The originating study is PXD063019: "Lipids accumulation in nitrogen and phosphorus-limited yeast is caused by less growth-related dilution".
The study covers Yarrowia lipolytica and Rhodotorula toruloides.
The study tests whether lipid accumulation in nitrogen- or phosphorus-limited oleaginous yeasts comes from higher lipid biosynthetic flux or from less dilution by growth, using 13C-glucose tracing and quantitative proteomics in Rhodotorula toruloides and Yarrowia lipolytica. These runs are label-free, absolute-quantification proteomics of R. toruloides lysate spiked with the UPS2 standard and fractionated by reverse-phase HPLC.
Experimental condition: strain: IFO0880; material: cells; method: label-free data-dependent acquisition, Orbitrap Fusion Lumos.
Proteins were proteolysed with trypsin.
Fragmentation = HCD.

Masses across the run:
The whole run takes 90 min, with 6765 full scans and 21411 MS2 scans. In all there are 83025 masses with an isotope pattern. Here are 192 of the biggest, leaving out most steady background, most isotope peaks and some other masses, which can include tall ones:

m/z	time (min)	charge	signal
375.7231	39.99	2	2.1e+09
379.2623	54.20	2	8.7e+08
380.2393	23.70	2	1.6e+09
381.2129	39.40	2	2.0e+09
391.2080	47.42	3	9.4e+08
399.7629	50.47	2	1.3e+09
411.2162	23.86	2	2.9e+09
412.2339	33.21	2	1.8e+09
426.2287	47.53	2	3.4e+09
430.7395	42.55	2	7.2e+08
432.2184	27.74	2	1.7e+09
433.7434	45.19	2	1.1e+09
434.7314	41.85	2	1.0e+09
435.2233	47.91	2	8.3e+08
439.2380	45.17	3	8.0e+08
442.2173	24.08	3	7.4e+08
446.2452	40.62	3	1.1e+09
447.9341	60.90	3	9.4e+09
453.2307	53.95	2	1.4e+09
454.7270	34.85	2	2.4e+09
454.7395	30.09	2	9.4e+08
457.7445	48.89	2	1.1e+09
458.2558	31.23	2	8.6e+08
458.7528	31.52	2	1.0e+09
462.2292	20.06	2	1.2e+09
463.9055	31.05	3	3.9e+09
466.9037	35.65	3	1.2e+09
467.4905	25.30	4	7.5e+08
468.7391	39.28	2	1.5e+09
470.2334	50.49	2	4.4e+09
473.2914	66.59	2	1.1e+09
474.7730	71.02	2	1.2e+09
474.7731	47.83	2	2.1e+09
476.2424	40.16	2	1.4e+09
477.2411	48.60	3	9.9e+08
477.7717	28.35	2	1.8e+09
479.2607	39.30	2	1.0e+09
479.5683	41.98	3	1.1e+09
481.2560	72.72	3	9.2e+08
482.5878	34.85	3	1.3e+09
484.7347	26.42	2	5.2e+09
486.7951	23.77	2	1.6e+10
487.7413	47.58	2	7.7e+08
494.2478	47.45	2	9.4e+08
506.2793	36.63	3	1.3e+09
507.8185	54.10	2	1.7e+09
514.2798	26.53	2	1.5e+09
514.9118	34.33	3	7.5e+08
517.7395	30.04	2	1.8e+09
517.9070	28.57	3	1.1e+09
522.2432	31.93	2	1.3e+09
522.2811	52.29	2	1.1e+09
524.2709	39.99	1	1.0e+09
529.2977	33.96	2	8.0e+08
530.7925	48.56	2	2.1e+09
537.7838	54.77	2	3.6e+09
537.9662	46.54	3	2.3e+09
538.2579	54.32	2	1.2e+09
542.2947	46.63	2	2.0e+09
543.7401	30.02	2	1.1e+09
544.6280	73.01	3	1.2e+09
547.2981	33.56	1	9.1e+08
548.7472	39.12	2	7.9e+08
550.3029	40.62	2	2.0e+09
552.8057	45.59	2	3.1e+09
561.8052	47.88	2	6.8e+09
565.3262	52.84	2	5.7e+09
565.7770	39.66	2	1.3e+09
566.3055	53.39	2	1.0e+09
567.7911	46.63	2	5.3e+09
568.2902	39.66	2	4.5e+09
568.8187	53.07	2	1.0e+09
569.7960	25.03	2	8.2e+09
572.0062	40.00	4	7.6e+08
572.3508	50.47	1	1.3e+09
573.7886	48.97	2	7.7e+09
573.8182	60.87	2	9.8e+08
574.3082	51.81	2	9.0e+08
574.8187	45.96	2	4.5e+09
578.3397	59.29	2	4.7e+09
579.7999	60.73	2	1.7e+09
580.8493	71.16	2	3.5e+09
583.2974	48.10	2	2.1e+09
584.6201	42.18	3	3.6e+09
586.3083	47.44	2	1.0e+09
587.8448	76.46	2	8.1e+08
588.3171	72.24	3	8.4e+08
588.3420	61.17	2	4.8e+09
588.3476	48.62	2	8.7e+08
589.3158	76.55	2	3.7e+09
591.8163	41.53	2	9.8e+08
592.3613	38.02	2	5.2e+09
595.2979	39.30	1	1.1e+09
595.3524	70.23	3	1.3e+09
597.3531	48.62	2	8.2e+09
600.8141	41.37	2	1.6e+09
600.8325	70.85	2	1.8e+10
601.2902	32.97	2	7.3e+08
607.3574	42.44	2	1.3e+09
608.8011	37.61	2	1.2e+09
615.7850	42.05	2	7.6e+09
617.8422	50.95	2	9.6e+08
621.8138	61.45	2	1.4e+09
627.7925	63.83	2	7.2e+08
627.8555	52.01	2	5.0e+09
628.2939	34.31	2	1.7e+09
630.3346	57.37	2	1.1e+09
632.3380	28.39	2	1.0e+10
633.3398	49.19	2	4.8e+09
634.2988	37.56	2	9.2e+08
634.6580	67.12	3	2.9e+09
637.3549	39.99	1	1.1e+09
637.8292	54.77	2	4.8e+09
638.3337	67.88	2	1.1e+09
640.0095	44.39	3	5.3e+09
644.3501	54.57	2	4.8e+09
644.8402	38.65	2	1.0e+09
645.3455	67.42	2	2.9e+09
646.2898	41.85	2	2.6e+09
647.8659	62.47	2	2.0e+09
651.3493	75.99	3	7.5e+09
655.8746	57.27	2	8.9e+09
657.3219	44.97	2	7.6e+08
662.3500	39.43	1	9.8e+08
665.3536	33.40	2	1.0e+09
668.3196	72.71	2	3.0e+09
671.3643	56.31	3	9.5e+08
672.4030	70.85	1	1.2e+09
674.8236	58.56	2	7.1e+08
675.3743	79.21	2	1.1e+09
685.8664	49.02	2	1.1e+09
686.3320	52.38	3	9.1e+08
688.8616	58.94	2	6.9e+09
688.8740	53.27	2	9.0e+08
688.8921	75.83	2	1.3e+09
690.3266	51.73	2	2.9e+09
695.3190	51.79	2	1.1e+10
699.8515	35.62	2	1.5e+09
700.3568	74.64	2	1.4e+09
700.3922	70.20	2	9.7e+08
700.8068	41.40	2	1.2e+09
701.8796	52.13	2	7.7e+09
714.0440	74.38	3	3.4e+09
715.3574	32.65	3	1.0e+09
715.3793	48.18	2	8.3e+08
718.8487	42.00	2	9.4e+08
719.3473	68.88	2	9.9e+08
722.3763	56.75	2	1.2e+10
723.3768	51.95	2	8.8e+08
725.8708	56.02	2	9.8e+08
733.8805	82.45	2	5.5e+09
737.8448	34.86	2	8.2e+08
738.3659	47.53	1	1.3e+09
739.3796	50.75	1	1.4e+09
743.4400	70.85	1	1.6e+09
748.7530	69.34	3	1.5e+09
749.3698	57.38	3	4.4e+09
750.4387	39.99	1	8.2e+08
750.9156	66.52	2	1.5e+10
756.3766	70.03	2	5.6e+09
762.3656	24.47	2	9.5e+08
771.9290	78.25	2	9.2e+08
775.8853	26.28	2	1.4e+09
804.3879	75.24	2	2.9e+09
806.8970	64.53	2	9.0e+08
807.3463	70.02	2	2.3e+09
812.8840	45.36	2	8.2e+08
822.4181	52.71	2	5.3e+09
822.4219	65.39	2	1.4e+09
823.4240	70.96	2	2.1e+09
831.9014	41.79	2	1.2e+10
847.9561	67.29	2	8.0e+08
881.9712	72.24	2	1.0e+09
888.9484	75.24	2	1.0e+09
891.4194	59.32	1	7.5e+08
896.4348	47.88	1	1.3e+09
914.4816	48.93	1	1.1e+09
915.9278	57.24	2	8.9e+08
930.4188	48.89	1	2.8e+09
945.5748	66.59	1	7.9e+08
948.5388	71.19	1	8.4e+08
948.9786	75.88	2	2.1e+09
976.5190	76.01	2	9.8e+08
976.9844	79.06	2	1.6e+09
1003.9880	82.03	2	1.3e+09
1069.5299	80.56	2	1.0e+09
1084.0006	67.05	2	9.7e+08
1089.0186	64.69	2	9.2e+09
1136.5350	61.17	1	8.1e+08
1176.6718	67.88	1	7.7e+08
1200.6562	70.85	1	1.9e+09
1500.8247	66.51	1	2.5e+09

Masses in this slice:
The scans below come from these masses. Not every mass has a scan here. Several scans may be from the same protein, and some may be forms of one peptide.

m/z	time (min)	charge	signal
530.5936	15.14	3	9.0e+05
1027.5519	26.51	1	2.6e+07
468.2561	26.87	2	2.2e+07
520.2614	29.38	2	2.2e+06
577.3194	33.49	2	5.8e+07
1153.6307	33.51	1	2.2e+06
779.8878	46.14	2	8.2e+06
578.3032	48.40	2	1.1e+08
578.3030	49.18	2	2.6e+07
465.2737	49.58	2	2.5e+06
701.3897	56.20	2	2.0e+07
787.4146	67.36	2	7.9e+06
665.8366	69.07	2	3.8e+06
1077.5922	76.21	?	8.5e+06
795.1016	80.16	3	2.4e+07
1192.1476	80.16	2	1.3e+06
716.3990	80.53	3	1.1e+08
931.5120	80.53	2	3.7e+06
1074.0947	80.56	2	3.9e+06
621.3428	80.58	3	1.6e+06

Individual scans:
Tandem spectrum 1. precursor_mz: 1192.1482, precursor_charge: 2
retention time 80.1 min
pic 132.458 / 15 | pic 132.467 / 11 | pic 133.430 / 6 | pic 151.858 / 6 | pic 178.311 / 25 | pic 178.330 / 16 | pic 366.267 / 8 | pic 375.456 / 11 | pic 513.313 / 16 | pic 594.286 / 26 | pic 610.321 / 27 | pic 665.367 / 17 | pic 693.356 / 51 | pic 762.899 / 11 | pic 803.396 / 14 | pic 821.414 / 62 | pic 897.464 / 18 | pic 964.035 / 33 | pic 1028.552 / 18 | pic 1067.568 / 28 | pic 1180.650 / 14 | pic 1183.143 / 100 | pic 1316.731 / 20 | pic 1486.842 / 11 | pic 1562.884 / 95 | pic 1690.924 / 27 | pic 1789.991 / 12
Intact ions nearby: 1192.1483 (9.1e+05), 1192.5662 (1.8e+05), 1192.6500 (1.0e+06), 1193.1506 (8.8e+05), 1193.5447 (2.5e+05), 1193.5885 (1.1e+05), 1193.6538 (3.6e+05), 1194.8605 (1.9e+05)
Labelled peaks: y6 at 610.321, y9 +STV at 897.464, y11 +GL at 1067.568, y12 +L at 1180.650, y16 at 1562.884, y17 +Q at 1690.924, y18 +V at 1789.991, y19²⁺ +H at 964.035, y20²⁺ +E at 1028.552, b5 at 594.286, b6 +V at 693.356, b7 +Q at 821.414, b12 at 1316.731, b14 +GL at 1486.842, b7-H2O at 803.396, parent-H2O²⁺ at 1183.143
Putative peptide: EVVEHVQPTALLGLSTVGGTFTK
Confidence: high
Source protein: Malic enzyme (AAT19DRAFT_12761, A0A2T0ACK8)

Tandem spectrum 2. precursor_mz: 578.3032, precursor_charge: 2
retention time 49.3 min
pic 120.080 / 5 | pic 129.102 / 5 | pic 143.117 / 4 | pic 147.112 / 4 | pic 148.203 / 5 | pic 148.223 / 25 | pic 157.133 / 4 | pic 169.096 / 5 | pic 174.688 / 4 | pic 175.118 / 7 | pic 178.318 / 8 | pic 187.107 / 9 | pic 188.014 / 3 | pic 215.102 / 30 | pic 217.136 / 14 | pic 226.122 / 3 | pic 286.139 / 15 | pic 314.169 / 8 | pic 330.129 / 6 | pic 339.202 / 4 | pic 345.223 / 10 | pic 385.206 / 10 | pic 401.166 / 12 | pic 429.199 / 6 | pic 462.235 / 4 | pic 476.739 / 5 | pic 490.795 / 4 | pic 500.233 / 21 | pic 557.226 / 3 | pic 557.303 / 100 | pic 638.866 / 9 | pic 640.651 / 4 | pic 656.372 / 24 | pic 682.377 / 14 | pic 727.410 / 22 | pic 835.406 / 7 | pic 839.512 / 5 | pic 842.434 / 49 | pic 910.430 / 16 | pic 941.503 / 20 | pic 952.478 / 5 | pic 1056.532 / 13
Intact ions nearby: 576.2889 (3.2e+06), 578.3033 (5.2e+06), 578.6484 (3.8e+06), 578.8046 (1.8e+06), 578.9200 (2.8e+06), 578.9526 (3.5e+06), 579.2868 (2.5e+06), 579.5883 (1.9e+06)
Labelled peaks: y1 +R at 175.118, y3 +VA at 345.223, y5 +PD at 557.303, y6 +V at 656.372, y7 +A at 727.410, y8 +D at 842.434, y9 +V at 941.503, y10 +D at 1056.532, b2 +VD at 215.102, b3 +V at 314.169, b4 +D at 429.199, b5 +A at 500.233, a2 at 187.107, internal-VDA at 286.139, internal-DVD at 330.129, internal-VDAV at 385.206, internal-DVDA at 401.166
Putative peptide: VDVDAVPDVAR
Confidence: very high
Source protein: BY PROTMAP: gi|472588598|gb|EMS26070.1| thioredoxin family protein [Rhodosporidium toruloides NP11] gi|647396387|emb|CDR38528.1| RHTO0S03e10506g1_1 [Rhodosporidium toruloides] (FGENESH: predicted gene_1.435, A0A0K3C4L5)

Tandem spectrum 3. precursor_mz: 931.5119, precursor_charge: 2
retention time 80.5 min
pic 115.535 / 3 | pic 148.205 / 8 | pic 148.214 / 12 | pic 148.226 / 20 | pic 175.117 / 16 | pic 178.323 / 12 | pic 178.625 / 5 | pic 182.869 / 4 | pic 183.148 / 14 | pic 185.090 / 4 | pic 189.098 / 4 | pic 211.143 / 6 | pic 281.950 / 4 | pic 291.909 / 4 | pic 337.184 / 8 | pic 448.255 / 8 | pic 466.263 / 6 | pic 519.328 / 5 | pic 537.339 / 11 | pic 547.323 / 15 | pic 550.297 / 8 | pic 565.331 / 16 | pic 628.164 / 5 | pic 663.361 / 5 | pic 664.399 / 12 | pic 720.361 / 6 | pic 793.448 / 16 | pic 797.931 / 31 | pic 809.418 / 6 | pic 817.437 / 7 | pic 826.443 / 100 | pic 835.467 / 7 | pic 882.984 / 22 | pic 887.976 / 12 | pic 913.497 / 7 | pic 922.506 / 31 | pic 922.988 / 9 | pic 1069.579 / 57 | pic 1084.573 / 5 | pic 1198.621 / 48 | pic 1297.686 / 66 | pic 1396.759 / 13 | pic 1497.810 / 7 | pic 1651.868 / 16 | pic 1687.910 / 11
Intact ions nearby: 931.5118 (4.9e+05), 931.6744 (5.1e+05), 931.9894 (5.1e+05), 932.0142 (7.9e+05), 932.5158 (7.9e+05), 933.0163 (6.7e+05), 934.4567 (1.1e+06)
Labelled peaks: y1 +R at 175.117, y4 +FLD at 550.297, y7 +ATL at 835.467, y9 +HP at 1069.579, y10 +E at 1198.621, y11 +V at 1297.686, y12 +V at 1396.759, y13 +T at 1497.810, y14²⁺ +P at 797.931, y15 +G at 1651.868, y15²⁺ at 826.443, y16²⁺ +L at 882.984, b2 +PL at 211.143, b5 +GPT at 466.263, b6 +V at 565.331, b7 +V at 664.399, b8 +E at 793.448, b16 at 1687.910, y15-H2O²⁺ at 817.437, b5-H2O at 448.255, b6-H2O at 547.323, a2 at 183.148, a6 at 537.339, parent-H2O²⁺ at 922.506, parent-NH3²⁺ at 922.988
Putative peptide: PLGPTVVEHPATLFLDR
Confidence: very high
Source protein: RNA recognition motif-type RNA-binding protein (AAT19DRAFT_14009, A0A2T0AAF8)

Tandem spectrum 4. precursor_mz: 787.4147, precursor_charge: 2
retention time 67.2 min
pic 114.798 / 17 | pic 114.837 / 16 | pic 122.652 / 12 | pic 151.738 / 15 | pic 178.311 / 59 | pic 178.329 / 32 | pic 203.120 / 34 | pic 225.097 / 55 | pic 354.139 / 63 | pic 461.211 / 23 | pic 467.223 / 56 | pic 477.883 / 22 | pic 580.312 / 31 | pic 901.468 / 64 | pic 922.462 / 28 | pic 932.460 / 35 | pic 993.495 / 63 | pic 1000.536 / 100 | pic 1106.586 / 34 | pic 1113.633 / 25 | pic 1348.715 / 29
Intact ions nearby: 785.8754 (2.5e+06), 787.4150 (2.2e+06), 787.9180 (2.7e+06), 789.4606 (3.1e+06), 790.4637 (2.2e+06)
Labelled peaks: y7 at 901.468, y8 +V at 1000.536, y9 +L at 1113.633, b4 at 461.211, a2 at 203.120
Putative peptide: MVETLVEENQLLR
Confidence: moderate
Source protein: Uncharacterized protein (FGENESH: predicted gene_17.176, A0A0K3CRV8), if the peptide is right

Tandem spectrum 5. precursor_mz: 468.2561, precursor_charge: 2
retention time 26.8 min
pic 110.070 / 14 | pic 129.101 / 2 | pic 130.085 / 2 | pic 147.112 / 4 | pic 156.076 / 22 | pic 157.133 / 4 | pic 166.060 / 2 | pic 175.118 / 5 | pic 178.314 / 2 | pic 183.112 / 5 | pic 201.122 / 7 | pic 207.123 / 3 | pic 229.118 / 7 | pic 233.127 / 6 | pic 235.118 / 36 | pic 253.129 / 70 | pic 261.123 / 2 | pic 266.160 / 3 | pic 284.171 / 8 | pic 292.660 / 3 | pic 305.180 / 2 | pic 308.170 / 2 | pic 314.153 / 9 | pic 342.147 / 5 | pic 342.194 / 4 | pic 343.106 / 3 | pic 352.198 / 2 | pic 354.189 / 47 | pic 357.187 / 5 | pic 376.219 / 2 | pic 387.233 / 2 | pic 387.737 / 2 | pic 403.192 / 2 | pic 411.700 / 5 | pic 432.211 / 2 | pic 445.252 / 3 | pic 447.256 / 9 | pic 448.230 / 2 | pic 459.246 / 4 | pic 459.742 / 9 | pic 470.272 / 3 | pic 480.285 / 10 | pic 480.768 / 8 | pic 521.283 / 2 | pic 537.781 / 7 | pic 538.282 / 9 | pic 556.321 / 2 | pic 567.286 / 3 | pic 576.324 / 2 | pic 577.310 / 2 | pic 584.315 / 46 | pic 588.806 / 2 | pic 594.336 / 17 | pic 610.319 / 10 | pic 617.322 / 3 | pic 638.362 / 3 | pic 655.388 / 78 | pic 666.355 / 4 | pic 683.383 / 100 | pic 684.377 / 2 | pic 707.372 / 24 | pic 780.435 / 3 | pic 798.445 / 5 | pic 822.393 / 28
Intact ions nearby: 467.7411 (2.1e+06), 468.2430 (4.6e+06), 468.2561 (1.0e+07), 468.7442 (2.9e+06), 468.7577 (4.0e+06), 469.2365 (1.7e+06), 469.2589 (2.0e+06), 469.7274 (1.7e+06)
Labelled peaks: y1 +H at 156.076, y2 +P at 253.129, y3 +V at 352.198, b3 +RAE at 357.187, b4 +L at 470.272, b5 +N at 584.315, b5²⁺ at 292.660, b6 +V at 683.383, b6²⁺ at 342.194, b7 +P at 780.435, y2-H2O at 235.118, y4-H2O at 448.230, b5-NH3 at 567.286, b6-NH3 at 666.355, a5 at 556.321, a6 at 655.388, parent-H2O²⁺ at 459.246, parent-NH3²⁺ at 459.742, Imm-H at 110.070
Putative peptide: RAELNVPH
Confidence: high
Source protein: BY PROTMAP: gi|647396754|emb|CDR39251.1| RHTO0S04e03246g1_1 [Rhodosporidium toruloides] (FGENESH: predicted gene_9.224, A0A0K3CK11)

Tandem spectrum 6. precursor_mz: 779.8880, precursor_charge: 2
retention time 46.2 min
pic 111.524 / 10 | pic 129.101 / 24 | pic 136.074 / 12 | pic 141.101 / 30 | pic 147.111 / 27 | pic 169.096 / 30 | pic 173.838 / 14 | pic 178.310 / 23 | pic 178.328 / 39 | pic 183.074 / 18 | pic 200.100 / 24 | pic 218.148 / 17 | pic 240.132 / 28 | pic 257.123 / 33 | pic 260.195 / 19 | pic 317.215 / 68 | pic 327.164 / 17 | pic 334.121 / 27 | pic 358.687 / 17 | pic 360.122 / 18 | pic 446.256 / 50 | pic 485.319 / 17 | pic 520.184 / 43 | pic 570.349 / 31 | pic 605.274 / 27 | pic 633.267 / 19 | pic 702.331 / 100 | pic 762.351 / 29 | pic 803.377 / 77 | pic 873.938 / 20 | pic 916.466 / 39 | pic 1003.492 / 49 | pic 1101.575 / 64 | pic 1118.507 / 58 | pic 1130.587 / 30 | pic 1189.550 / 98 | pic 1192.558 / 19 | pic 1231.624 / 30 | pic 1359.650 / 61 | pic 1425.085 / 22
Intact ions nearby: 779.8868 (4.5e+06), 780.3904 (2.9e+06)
Labelled peaks: y5 at 605.274, y6 +P at 702.331, y7 +T at 803.377, y8 +L at 916.466, y9 +S at 1003.492, y10 +D at 1118.507, y11 +A at 1189.550, y13 +GL at 1359.650, b2 +AQ at 200.100, b3 +G at 257.123, b2-NH3 at 183.074
Putative peptide: AQGLADSLTPEETAR
Confidence: very high
Source protein: Malic enzyme (AAT19DRAFT_12761, A0A2T0ACK8)

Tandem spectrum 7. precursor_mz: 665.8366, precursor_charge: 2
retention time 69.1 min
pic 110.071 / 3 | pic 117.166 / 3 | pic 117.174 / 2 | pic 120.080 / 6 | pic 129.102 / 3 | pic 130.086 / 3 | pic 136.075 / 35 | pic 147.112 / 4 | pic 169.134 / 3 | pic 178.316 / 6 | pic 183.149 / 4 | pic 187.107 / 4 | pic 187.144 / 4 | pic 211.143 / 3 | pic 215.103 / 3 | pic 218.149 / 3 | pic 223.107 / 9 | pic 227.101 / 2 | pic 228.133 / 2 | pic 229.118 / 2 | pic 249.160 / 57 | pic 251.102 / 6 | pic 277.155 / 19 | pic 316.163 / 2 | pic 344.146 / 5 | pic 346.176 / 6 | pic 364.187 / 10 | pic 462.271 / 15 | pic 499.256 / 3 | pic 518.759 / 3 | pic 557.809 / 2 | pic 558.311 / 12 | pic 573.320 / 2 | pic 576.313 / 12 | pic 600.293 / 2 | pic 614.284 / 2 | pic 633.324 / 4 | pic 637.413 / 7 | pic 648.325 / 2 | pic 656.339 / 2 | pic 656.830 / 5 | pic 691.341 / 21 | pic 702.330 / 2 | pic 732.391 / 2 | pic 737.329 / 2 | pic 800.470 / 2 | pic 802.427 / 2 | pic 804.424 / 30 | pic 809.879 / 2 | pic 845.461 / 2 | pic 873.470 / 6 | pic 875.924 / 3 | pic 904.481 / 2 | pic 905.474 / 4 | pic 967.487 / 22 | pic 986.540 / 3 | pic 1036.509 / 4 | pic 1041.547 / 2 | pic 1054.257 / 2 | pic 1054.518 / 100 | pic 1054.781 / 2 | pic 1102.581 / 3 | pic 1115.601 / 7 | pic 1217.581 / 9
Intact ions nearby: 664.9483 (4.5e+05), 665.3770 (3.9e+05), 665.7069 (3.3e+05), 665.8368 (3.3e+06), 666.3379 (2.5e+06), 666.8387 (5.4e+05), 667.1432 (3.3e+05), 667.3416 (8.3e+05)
Labelled peaks: y1 +K at 147.112, y2 +A at 218.149, y4 +PF at 462.271, y5 +N at 576.313, y6 +D at 691.341, y6²⁺ at 346.176, y7 +L at 804.424, y8 +Y at 967.487, y9 +S at 1054.518, y10 +Y at 1217.581, b2 +LY at 277.155, b3 +S at 364.187, y1-H2O at 129.102, y1-NH3 at 130.086, y9-H2O at 1036.509, y9-H2O²⁺ at 518.759, y10-H2O²⁺ at 600.293, a2 at 249.160, parent-H2O²⁺ at 656.830, internal-YS-CO at 223.107, internal-LD at 229.118, internal-YS at 251.102, internal-PFA at 316.163, Imm-F at 120.080, Imm-Y at 136.075
Putative peptide: LYSYLDNPFAK
Confidence: very high
Source protein: C-5 sterol desaturase (Rt10032_c06g2875, A0A511KEQ8)

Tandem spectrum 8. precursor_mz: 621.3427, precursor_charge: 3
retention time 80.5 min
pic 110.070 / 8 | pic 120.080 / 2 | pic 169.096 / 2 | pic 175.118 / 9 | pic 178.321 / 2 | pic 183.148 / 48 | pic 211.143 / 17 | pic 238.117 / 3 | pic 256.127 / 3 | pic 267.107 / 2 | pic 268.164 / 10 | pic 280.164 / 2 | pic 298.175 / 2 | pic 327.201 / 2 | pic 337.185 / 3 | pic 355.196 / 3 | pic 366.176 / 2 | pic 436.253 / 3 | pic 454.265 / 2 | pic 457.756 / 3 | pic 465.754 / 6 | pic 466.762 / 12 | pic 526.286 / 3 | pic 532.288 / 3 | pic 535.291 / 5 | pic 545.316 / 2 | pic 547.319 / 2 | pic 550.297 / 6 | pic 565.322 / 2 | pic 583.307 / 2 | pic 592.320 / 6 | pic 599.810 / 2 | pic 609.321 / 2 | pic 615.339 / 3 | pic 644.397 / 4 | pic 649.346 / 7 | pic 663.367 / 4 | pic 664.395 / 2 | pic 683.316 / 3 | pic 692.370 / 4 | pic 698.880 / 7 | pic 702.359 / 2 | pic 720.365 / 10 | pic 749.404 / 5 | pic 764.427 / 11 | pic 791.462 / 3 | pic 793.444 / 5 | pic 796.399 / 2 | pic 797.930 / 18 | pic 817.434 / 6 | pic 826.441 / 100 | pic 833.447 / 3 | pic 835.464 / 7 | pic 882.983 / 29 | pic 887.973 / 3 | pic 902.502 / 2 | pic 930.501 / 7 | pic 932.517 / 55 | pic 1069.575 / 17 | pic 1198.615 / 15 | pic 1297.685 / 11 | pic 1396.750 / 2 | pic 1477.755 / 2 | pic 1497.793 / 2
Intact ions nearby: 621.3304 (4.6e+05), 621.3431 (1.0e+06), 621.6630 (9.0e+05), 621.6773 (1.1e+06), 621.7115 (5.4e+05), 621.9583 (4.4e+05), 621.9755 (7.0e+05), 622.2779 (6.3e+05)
The same neutral mass as scan 3, in a different charge state and at about the same time. Recurring here: scan 3's y9, y10, y11, y12, y13, y14²⁺, y15²⁺ and y16²⁺.
Labelled peaks: y1 +R at 175.118, y4 +FLD at 550.297, y6 +TL at 764.427, y7 +A at 835.464, y8 +P at 932.517, y8²⁺ at 466.762, y9 +H at 1069.575, y9²⁺ at 535.291, y10 +E at 1198.615, y10²⁺ at 599.810, y11 +V at 1297.685, y11²⁺ at 649.346, y12 +V at 1396.750, y12²⁺ at 698.880, y13 +T at 1497.793, y13²⁺ at 749.404, y14²⁺ +P at 797.930, y15²⁺ +G at 826.441, y16²⁺ +L at 882.983, b2 +PL at 211.143, b3 +G at 268.164, b7 at 664.395, b8 +E at 793.444, b9 +H at 930.501, b9²⁺ at 465.754, y4-H2O at 532.288, y8-H2O²⁺ at 457.756, y9-H2O²⁺ at 526.286, y15-H2O²⁺ at 817.434, b6-H2O at 547.319, a2 at 183.148, a9 at 902.502, parent-H2O³⁺ at 615.339, internal-PA at 169.096, internal-GPT-H2O at 238.117, internal-GPT at 256.127, internal-EH at 267.107, internal-PTV-H2O at 280.164, internal-PTV at 298.175, internal-GPTV at 355.196, internal-VEH at 366.176, Imm-H at 110.070, Imm-F at 120.080
Putative peptide: PLGPTVVEHPATLFLDR
Confidence: very high
Source protein: RNA recognition motif-type RNA-binding protein (AAT19DRAFT_14009, A0A2T0AAF8)

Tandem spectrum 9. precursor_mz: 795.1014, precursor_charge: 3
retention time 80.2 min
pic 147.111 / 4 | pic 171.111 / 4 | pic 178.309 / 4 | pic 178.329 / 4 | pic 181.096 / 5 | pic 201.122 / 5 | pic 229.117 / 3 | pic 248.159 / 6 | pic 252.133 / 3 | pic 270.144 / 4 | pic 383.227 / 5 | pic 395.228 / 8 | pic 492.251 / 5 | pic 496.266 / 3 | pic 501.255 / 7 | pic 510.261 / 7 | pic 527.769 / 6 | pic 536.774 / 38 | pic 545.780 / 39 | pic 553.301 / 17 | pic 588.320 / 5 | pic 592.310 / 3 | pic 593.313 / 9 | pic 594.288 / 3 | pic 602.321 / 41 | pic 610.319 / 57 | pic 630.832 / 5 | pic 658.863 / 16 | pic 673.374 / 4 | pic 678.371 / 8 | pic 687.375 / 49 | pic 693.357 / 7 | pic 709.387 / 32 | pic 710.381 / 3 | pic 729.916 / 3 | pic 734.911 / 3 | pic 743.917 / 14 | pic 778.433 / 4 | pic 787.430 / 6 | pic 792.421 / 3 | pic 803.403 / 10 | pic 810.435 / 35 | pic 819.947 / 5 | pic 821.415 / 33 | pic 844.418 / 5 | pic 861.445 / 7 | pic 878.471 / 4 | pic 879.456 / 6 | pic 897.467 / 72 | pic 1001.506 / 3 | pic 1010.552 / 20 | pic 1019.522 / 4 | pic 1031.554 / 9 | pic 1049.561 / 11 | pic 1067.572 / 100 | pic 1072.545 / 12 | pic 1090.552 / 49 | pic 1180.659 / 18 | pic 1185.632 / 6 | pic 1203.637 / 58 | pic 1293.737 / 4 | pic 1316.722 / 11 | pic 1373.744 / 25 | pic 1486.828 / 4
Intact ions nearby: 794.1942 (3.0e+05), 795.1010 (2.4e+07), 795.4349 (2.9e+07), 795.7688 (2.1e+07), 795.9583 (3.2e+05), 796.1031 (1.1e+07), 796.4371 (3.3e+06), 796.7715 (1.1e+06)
The same neutral mass as scan 1, in a different charge state and at about the same time. Shared peaks include that scan's b6, b7, b12, b14, y6, y9, y11 and y12.
Labelled peaks: y1 +K at 147.111, y2 +T at 248.159, y3 +F at 395.228, y5 +GT at 553.301, y6 +G at 610.319, y7 +V at 709.387, y8 +T at 810.435, y9 +S at 897.467, y10 +L at 1010.552, y11 +G at 1067.572, y12 +L at 1180.659, y13 +L at 1293.737, b2 +EV at 229.117, b5 +VEH at 594.288, b6 +V at 693.357, b7 +Q at 821.415, b9 +PT at 1019.522, b9²⁺ at 510.261, b10 +A at 1090.552, b10²⁺ at 545.780, b11 +L at 1203.637, b11²⁺ at 602.321, b12 +L at 1316.722, b12²⁺ at 658.863, b13 +G at 1373.744, b13²⁺ at 687.375, b14 +L at 1486.828, b14²⁺ at 743.917, b15²⁺ +S at 787.430, y6-H2O at 592.310, y8-H2O at 792.421, y9-H2O at 879.456, y11-H2O at 1049.561, b7-H2O at 803.403, b9-H2O at 1001.506, b9-H2O²⁺ at 501.255, b10-H2O at 1072.545, b10-H2O²⁺ at 536.774, b11-H2O at 1185.632, b11-H2O²⁺ at 593.313, b13-H2O²⁺ at 678.371, b14-H2O²⁺ at 734.911, b15-H2O²⁺ at 778.433, a2 at 201.122, internal-LG at 171.111, internal-PTA-H2O at 252.133, internal-PTA at 270.144, internal-PTAL at 383.227
Putative peptide: EVVEHVQPTALLGLSTVGGTFTK
Confidence: very high
Source protein: Malic enzyme (AAT19DRAFT_12761, A0A2T0ACK8)

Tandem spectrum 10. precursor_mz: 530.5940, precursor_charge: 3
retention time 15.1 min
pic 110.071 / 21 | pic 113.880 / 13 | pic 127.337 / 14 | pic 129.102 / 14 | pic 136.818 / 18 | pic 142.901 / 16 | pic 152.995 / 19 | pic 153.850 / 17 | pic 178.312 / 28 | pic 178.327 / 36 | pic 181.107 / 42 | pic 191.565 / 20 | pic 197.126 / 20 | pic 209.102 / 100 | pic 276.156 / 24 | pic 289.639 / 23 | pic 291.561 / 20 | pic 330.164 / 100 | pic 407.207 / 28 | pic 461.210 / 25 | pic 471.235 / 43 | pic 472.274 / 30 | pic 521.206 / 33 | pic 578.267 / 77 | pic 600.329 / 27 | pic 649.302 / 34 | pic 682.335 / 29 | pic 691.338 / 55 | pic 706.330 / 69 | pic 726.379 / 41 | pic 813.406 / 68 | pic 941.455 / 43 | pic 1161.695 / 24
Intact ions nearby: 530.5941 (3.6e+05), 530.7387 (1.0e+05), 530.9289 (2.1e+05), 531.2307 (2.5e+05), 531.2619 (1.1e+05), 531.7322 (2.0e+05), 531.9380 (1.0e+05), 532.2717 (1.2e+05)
Labelled peaks: y2 +EK at 276.156, y4 +PV at 472.274, y6 +GA at 600.329, y8 +GS[Dehydrated] at 726.379, y9 +S at 813.406, y9²⁺ at 407.207, y11 +GA at 941.455, y11²⁺ at 471.235, y17²⁺ at 691.338, b2 +HA at 209.102, b7 at 578.267, b7²⁺ at 289.639, b8 +A at 649.302, b9 +G at 706.330, b12²⁺ +ASG at 461.210, y1-H2O at 129.102, y17-H2O²⁺ at 682.335, a2 at 181.107, internal-PV at 197.126, Imm-H at 110.071
Putative peptide: HAPASGGAGASGS[Dehydrated]GAPVEK
Confidence: high
Source protein: BY PROTMAP: gi|472588598|gb|EMS26070.1| thioredoxin family protein [Rhodosporidium toruloides NP11] gi|647396387|emb|CDR38528.1| RHTO0S03e10506g1_1 [Rhodosporidium toruloides] (FGENESH: predicted gene_1.435, A0A0K3C4L5)

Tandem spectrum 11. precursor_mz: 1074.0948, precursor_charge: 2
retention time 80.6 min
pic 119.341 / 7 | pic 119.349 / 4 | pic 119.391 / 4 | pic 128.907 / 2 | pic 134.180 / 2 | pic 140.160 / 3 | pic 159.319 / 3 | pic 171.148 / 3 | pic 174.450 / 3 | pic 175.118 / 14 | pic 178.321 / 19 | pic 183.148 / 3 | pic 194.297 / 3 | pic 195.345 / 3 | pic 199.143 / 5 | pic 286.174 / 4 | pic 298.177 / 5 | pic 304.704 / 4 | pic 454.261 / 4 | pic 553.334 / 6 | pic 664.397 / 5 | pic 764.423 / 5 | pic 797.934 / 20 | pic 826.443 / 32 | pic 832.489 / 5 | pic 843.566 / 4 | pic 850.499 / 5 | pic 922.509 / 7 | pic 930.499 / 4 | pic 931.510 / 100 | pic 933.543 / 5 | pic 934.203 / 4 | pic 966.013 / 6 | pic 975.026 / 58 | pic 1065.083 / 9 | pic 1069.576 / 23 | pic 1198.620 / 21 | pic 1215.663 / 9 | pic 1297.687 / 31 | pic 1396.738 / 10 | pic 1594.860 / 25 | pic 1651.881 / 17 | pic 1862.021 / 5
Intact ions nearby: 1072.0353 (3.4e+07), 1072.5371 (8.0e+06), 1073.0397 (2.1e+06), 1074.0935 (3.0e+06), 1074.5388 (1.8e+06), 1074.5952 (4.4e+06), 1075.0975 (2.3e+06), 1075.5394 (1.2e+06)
Against scan 3, the neutral mass is about 285.17 Da heavier. The two peak together, so the shorter may have broken off the longer in the ion source. Shared peaks include scan 3's y1, y9, y10, y11, y12, y14²⁺, y15 and y15²⁺. Moved by the same mass: scan 3's b6 to 850.499 (b9 here).
Labelled peaks: y1 +R at 175.118, y6 at 764.423, y9 +HPA at 1069.576, y10 +E at 1198.620, y11 +V at 1297.687, y12 +V at 1396.738, y14 +PT at 1594.860, y14²⁺ at 797.934, y15 +G at 1651.881, y15²⁺ at 826.443, y17 +PL at 1862.021, y17²⁺ at 931.510, y18²⁺ +S at 975.026, b2 +VV at 199.143, b3 +S at 286.174, b6 +PLG at 553.334, b9 +PTV at 850.499, b12 +VEH at 1215.663, y17-H2O²⁺ at 922.509, y18-H2O²⁺ at 966.013, b9-H2O at 832.489, a2 at 171.148, parent-H2O²⁺ at 1065.083, internal-SPL at 298.177
Putative peptide: VVSPLGPTVVEHPATLFLDR
Confidence: very high
Source protein: RNA recognition motif-type RNA-binding protein (AAT19DRAFT_14009, A0A2T0AAF8)

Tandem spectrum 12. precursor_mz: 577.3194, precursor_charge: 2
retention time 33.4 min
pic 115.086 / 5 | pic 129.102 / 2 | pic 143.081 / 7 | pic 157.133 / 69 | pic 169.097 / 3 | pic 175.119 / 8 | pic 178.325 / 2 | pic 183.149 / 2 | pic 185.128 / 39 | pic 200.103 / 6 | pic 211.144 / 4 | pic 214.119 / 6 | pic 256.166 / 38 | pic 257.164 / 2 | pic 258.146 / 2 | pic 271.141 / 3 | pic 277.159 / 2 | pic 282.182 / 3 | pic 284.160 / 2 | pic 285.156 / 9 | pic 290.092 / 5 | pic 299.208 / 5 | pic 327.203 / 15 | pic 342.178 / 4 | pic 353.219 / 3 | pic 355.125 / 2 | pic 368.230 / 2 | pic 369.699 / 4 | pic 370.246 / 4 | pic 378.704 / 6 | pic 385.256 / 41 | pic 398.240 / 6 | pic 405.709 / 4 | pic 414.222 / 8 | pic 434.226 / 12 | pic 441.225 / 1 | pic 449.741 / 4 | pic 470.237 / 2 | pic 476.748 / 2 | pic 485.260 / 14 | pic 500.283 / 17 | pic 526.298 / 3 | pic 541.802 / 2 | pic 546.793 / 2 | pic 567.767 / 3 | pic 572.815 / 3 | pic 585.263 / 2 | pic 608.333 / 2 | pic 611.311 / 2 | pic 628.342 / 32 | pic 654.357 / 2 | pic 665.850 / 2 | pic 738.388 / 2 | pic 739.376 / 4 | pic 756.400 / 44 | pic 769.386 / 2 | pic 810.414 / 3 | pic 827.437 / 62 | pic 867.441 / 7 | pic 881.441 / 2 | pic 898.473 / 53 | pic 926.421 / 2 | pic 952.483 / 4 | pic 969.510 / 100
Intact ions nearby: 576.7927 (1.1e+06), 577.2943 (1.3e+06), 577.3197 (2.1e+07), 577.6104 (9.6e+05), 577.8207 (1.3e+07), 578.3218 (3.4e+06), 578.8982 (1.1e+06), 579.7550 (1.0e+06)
Labelled peaks: y1 +R at 175.119, y3 +PI at 385.256, y4 +D at 500.283, y5 +Q at 628.342, y6 +Q at 756.400, y6²⁺ at 378.704, y7 +A at 827.437, y7²⁺ at 414.222, y8 +A at 898.473, y8²⁺ at 449.741, y9 +A at 969.510, y9²⁺ at 485.260, y10²⁺ +I at 541.802, b2 +AI at 185.128, b3 +A at 256.166, b4 +A at 327.203, b5 +A at 398.240, b6 +Q at 526.298, b7 +Q at 654.357, b8 +D at 769.386, y3-NH3 at 368.230, y5-NH3 at 611.311, y6-H2O at 738.388, y6-NH3 at 739.376, y6-H2O²⁺ at 369.699, y7-NH3 at 810.414, y7-NH3²⁺ at 405.709, y8-NH3 at 881.441, y8-NH3²⁺ at 441.225, y9-NH3 at 952.483, y9-NH3²⁺ at 476.748, a2 at 157.133, a4 at 299.208, a5 at 370.246, internal-AA-CO at 115.086, internal-AA at 143.081, internal-PI-CO at 183.149, internal-AQ at 200.103, internal-PI at 211.144, internal-AAA at 214.119, internal-AAQ at 271.141, internal-AAAQ at 342.178
Putative peptide: AIAAAQQDPIR
Confidence: very high
Source protein: FGENESH: predicted gene_7.313 protein (FGENESH: predicted gene_7.313, A0A0K3CHG7)

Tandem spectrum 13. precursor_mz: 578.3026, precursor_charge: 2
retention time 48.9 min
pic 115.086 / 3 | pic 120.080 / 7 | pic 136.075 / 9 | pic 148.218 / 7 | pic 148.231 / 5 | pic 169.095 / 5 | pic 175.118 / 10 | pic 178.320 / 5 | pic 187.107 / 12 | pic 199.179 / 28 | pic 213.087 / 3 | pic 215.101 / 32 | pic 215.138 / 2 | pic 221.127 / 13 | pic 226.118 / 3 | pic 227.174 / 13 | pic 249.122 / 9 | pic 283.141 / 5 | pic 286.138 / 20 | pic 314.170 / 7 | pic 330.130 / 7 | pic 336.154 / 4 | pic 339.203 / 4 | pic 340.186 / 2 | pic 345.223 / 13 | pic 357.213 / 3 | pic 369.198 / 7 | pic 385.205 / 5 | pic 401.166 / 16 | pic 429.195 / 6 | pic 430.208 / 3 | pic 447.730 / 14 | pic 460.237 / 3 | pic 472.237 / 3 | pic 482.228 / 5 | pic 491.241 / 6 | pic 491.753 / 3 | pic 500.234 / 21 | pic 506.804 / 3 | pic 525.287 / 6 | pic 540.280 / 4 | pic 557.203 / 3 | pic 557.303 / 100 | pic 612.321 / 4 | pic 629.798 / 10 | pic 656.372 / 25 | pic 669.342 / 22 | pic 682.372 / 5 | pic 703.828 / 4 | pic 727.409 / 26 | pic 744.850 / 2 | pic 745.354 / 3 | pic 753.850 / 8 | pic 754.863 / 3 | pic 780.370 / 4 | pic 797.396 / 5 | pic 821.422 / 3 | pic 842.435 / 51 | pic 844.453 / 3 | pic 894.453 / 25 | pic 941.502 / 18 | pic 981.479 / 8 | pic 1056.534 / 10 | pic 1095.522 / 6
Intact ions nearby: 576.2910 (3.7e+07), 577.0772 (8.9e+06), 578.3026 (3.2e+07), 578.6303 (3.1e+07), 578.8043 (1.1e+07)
The same precursor as scan 2 and at about the same time. Shared peaks include that scan's y1, y3, y5, y6, y7, y8, y9 and y10.
Labelled peaks: y1 +R at 175.118, y3 +VA at 345.223, y5 +PD at 557.303, y6 +V at 656.372, y7 +A at 727.409, y8 +D at 842.435, y9 +V at 941.502, y10 +D at 1056.534, b2 +VD at 215.101, b3 +V at 314.170, b4 +D at 429.195, b5 +A at 500.234, b10 at 981.479, y5-NH3 at 540.280, b5-H2O at 482.228, a2 at 187.107, a5 at 472.237, internal-PD at 213.087, internal-VDA at 286.138, internal-DVD at 330.130, internal-VDAV at 385.205, internal-DVDA at 401.166
Putative peptide: VDVDAVPDVAR
Confidence: very high
Source protein: BY PROTMAP: gi|472588598|gb|EMS26070.1| thioredoxin family protein [Rhodosporidium toruloides NP11] gi|647396387|emb|CDR38528.1| RHTO0S03e10506g1_1 [Rhodosporidium toruloides] (FGENESH: predicted gene_1.435, A0A0K3C4L5)

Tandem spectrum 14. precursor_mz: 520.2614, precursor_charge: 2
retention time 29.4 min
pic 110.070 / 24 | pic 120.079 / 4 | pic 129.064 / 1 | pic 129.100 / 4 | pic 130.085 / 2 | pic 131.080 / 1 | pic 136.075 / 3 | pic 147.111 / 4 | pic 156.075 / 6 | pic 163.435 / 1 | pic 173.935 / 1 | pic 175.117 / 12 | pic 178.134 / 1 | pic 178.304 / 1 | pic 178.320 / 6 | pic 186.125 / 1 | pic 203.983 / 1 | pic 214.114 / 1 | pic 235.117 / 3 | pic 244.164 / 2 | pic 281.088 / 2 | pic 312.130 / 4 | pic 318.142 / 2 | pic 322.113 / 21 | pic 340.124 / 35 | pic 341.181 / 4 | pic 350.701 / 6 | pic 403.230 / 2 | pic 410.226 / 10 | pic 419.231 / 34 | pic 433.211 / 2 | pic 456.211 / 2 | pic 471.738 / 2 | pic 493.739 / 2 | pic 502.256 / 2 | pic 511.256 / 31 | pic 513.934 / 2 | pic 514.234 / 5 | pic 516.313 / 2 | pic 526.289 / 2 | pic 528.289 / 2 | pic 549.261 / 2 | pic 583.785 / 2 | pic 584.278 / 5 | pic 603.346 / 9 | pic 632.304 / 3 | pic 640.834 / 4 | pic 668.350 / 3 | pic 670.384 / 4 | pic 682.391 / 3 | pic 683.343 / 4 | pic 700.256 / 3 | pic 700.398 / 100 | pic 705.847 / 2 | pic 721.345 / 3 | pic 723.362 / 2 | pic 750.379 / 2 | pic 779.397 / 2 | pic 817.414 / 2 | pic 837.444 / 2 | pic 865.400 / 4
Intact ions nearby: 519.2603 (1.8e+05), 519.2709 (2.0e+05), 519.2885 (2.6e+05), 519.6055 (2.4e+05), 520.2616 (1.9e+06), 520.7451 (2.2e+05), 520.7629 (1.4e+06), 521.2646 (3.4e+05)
Labelled peaks: y1 +R at 175.117, y3 +LD at 403.230, y4 +I at 516.313, y5 +S at 603.346, y6 +P at 700.398, y6²⁺ at 350.701, y7 +H at 837.444, y7²⁺ at 419.231, b3 +SDH at 340.124, b7 at 750.379, b8 +D at 865.400, b8²⁺ at 433.211, y6-H2O at 682.391, y7-H2O²⁺ at 410.226, b3-H2O at 322.113, a3 at 312.130, parent-H2O²⁺ at 511.256, internal-HP at 235.117, internal-PSILD at 526.289, Imm-H at 110.070
Putative peptide: SDHPSILDR
Confidence: very high
Source protein: DUF221-domain-containing protein (FGENESH: predicted gene_7.377, A0A0K3CLP7)

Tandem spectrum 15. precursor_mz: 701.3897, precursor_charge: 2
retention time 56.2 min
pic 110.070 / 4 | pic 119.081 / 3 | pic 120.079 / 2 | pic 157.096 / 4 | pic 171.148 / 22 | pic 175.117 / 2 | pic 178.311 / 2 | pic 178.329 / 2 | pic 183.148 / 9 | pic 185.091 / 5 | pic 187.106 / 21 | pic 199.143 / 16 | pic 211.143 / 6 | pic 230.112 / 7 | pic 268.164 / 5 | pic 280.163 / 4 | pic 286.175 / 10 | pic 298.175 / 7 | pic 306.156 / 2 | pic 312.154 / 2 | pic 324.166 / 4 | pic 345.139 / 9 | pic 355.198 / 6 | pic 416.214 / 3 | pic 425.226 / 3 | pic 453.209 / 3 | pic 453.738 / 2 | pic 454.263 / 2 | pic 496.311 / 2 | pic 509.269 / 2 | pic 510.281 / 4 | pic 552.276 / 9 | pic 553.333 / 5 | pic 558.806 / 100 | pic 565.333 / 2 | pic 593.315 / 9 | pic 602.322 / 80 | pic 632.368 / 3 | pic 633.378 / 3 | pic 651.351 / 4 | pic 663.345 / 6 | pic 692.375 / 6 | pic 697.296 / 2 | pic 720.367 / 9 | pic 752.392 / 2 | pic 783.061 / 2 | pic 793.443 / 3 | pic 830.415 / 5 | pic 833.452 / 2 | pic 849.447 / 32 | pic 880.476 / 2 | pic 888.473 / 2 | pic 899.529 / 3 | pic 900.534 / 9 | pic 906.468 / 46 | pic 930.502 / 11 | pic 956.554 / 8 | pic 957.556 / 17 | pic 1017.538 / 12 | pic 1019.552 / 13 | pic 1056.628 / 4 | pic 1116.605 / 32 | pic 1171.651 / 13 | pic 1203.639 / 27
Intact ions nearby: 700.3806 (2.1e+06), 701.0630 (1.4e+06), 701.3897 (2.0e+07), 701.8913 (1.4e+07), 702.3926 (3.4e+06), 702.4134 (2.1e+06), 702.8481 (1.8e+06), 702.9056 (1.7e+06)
Against scan 11, this peptide measures about 745.41 Da lighter. Shared peaks include that scan's b2, b3 and b6. Shifted by that mass, divided by the ion's charge: scan 11's y9 to 324.166 (y3 here), y10 to 453.209 (y4 here), y11 to 552.276 (y5 here), y14 to 849.447 (y8 here), y14²⁺ to 425.226 (y8²⁺ here).
Labelled peaks: y2 +PA at 187.106, y3 +H at 324.166, y4 +E at 453.209, y5 +V at 552.276, y6 +V at 651.351, y7 +T at 752.392, y8 +P at 849.447, y8²⁺ at 425.226, y9 +G at 906.468, y9²⁺ at 453.738, y10 +L at 1019.552, y10²⁺ at 510.281, y11 +P at 1116.605, y11²⁺ at 558.806, y12 +S at 1203.639, y12²⁺ at 602.322, b2 +VV at 199.143, b3 +S at 286.175, b5 +PL at 496.311, b6 +G at 553.333, y3-H2O at 306.156, y12-H2O²⁺ at 593.315, b3-H2O at 268.164, a2 at 171.148, internal-SP-CO at 157.096, internal-PL-CO at 183.148, internal-SP at 185.091, internal-PL at 211.143, internal-SPL-H2O at 280.163, internal-SPL at 298.175, internal-SPLG at 355.198, internal-PLGPTV at 565.333, internal-PTVVEH at 663.345, Imm-H at 110.070
Putative peptide: VVSPLGPTVVEHPA
Confidence: very high
Source protein: RNA recognition motif-type RNA-binding protein (AAT19DRAFT_14009, A0A2T0AAF8)

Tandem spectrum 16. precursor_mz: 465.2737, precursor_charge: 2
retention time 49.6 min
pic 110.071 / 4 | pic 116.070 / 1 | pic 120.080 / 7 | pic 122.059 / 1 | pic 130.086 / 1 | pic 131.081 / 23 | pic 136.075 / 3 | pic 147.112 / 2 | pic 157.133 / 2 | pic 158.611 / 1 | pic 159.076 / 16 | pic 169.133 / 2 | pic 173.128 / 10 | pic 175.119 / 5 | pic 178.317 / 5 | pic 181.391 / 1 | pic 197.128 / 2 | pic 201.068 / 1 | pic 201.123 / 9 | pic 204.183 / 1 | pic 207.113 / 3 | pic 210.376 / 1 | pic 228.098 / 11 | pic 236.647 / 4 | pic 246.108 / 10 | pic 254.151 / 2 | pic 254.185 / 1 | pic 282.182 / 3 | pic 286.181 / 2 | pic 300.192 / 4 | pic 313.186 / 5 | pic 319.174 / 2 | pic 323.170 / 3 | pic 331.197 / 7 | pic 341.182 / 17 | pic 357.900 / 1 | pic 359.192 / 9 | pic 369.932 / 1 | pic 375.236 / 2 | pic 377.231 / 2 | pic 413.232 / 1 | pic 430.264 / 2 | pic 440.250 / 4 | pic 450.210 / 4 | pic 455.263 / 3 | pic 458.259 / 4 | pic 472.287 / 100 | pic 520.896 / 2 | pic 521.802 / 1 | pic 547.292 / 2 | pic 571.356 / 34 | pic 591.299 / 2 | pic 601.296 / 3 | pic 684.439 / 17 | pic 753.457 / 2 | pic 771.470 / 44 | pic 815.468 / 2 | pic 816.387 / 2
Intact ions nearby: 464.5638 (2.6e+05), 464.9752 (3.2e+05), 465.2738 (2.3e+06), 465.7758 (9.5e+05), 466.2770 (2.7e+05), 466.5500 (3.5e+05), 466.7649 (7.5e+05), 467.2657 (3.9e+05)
Labelled peaks: y1 +R at 175.119, y3 +SI at 375.236, y4 +P at 472.287, y4²⁺ at 236.647, y5 +V at 571.356, y5²⁺ at 286.181, y6 +L at 684.439, y7 +S at 771.470, b2 +SA at 159.076, b3 +S at 246.108, b4 +L at 359.192, b5 +V at 458.259, y4-NH3 at 455.263, y7-H2O at 753.457, y7-H2O²⁺ at 377.231, b3-H2O at 228.098, b4-H2O at 341.182, b5-H2O at 440.250, a2 at 131.081, a4 at 331.197, a5 at 430.264, internal-VP-CO at 169.133, internal-SL-CO at 173.128, internal-VP at 197.128, internal-SL at 201.123, internal-SLV-H2O at 282.182, internal-SLV at 300.192
Putative peptide: SASLVPSIR
Confidence: very high
Source protein: DUF221-domain-containing protein (FGENESH: predicted gene_7.377, A0A0K3CLP7)

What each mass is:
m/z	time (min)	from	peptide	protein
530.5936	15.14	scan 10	HAPASGGAGASGS[Dehydrated]GAPVEK	BY PROTMAP: gi|472588598|gb|EMS26070.1| thioredoxin family protein [Rhodosporidium toruloides NP11] gi|647396387|emb|CDR38528.1| RHTO0S03e10506g1_1 [Rhodosporidium toruloides] (A0A0K3C4L5)
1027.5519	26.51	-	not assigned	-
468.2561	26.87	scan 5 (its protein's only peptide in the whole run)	RAELNVPH	BY PROTMAP: gi|647396754|emb|CDR39251.1| RHTO0S04e03246g1_1 [Rhodosporidium toruloides] (A0A0K3CK11) (rests on one peptide)
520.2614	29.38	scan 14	SDHPSILDR	DUF221-domain-containing protein (A0A0K3CLP7)
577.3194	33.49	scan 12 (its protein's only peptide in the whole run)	AIAAAQQDPIR	FGENESH: predicted gene_7.313 protein (A0A0K3CHG7) (rests on one peptide)
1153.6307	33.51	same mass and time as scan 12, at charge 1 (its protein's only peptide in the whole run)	AIAAAQQDPIR	FGENESH: predicted gene_7.313 protein (A0A0K3CHG7) (rests on one peptide)
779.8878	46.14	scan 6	AQGLADSLTPEETAR	Malic enzyme (A0A2T0ACK8)
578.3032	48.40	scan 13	VDVDAVPDVAR	BY PROTMAP: gi|472588598|gb|EMS26070.1| thioredoxin family protein [Rhodosporidium toruloides NP11] gi|647396387|emb|CDR38528.1| RHTO0S03e10506g1_1 [Rhodosporidium toruloides] (A0A0K3C4L5)
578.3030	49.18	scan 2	VDVDAVPDVAR	BY PROTMAP: gi|472588598|gb|EMS26070.1| thioredoxin family protein [Rhodosporidium toruloides NP11] gi|647396387|emb|CDR38528.1| RHTO0S03e10506g1_1 [Rhodosporidium toruloides] (A0A0K3C4L5)
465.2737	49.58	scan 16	SASLVPSIR	DUF221-domain-containing protein (A0A0K3CLP7)
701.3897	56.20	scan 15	VVSPLGPTVVEHPA	RNA recognition motif-type RNA-binding protein (A0A2T0AAF8)
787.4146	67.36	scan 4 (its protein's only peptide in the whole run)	MVETLVEENQLLR (uncertain)	Uncharacterized protein (A0A0K3CRV8), if the peptide is right (rests on one peptide)
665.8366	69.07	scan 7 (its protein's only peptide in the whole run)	LYSYLDNPFAK	C-5 sterol desaturase (A0A511KEQ8) (rests on one peptide)
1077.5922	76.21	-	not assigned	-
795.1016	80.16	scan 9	EVVEHVQPTALLGLSTVGGTFTK	Malic enzyme (A0A2T0ACK8)
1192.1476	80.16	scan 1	EVVEHVQPTALLGLSTVGGTFTK	Malic enzyme (A0A2T0ACK8)
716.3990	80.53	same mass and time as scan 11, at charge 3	VVSPLGPTVVEHPATLFLDR	RNA recognition motif-type RNA-binding protein (A0A2T0AAF8)
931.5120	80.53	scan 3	PLGPTVVEHPATLFLDR	RNA recognition motif-type RNA-binding protein (A0A2T0AAF8)
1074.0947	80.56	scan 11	VVSPLGPTVVEHPATLFLDR	RNA recognition motif-type RNA-binding protein (A0A2T0AAF8)
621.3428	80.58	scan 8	PLGPTVVEHPATLFLDR	RNA recognition motif-type RNA-binding protein (A0A2T0AAF8)

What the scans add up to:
- Scans 1, 6 and 9: 2 peptides of Malic enzyme (AAT19DRAFT_12761, A0A2T0ACK8). These scans cover residues 373-395 and 488-502 of its 566 residues.
- Scans 2, 10 and 13: 2 peptides of BY PROTMAP: gi|472588598|gb|EMS26070.1| thioredoxin family protein [Rhodosporidium toruloides NP11] gi|647396387|emb|CDR38528.1| RHTO0S03e10506g1_1 [Rhodosporidium toruloides] (FGENESH: predicted gene_1.435, A0A0K3C4L5). These scans cover residues 58-68 and 105-123 of its 291 residues.
- Scans 3, 8, 11 and 15: 3 peptides of RNA recognition motif-type RNA-binding protein (AAT19DRAFT_14009, A0A2T0AAF8). These scans cover residues 227-246 of its 366 residues.
- Scans 14 and 16: 2 peptides of DUF221-domain-containing protein (FGENESH: predicted gene_7.377, A0A0K3CLP7). These scans cover residues 1610-1618 and 2434-2442 of its 2528 residues.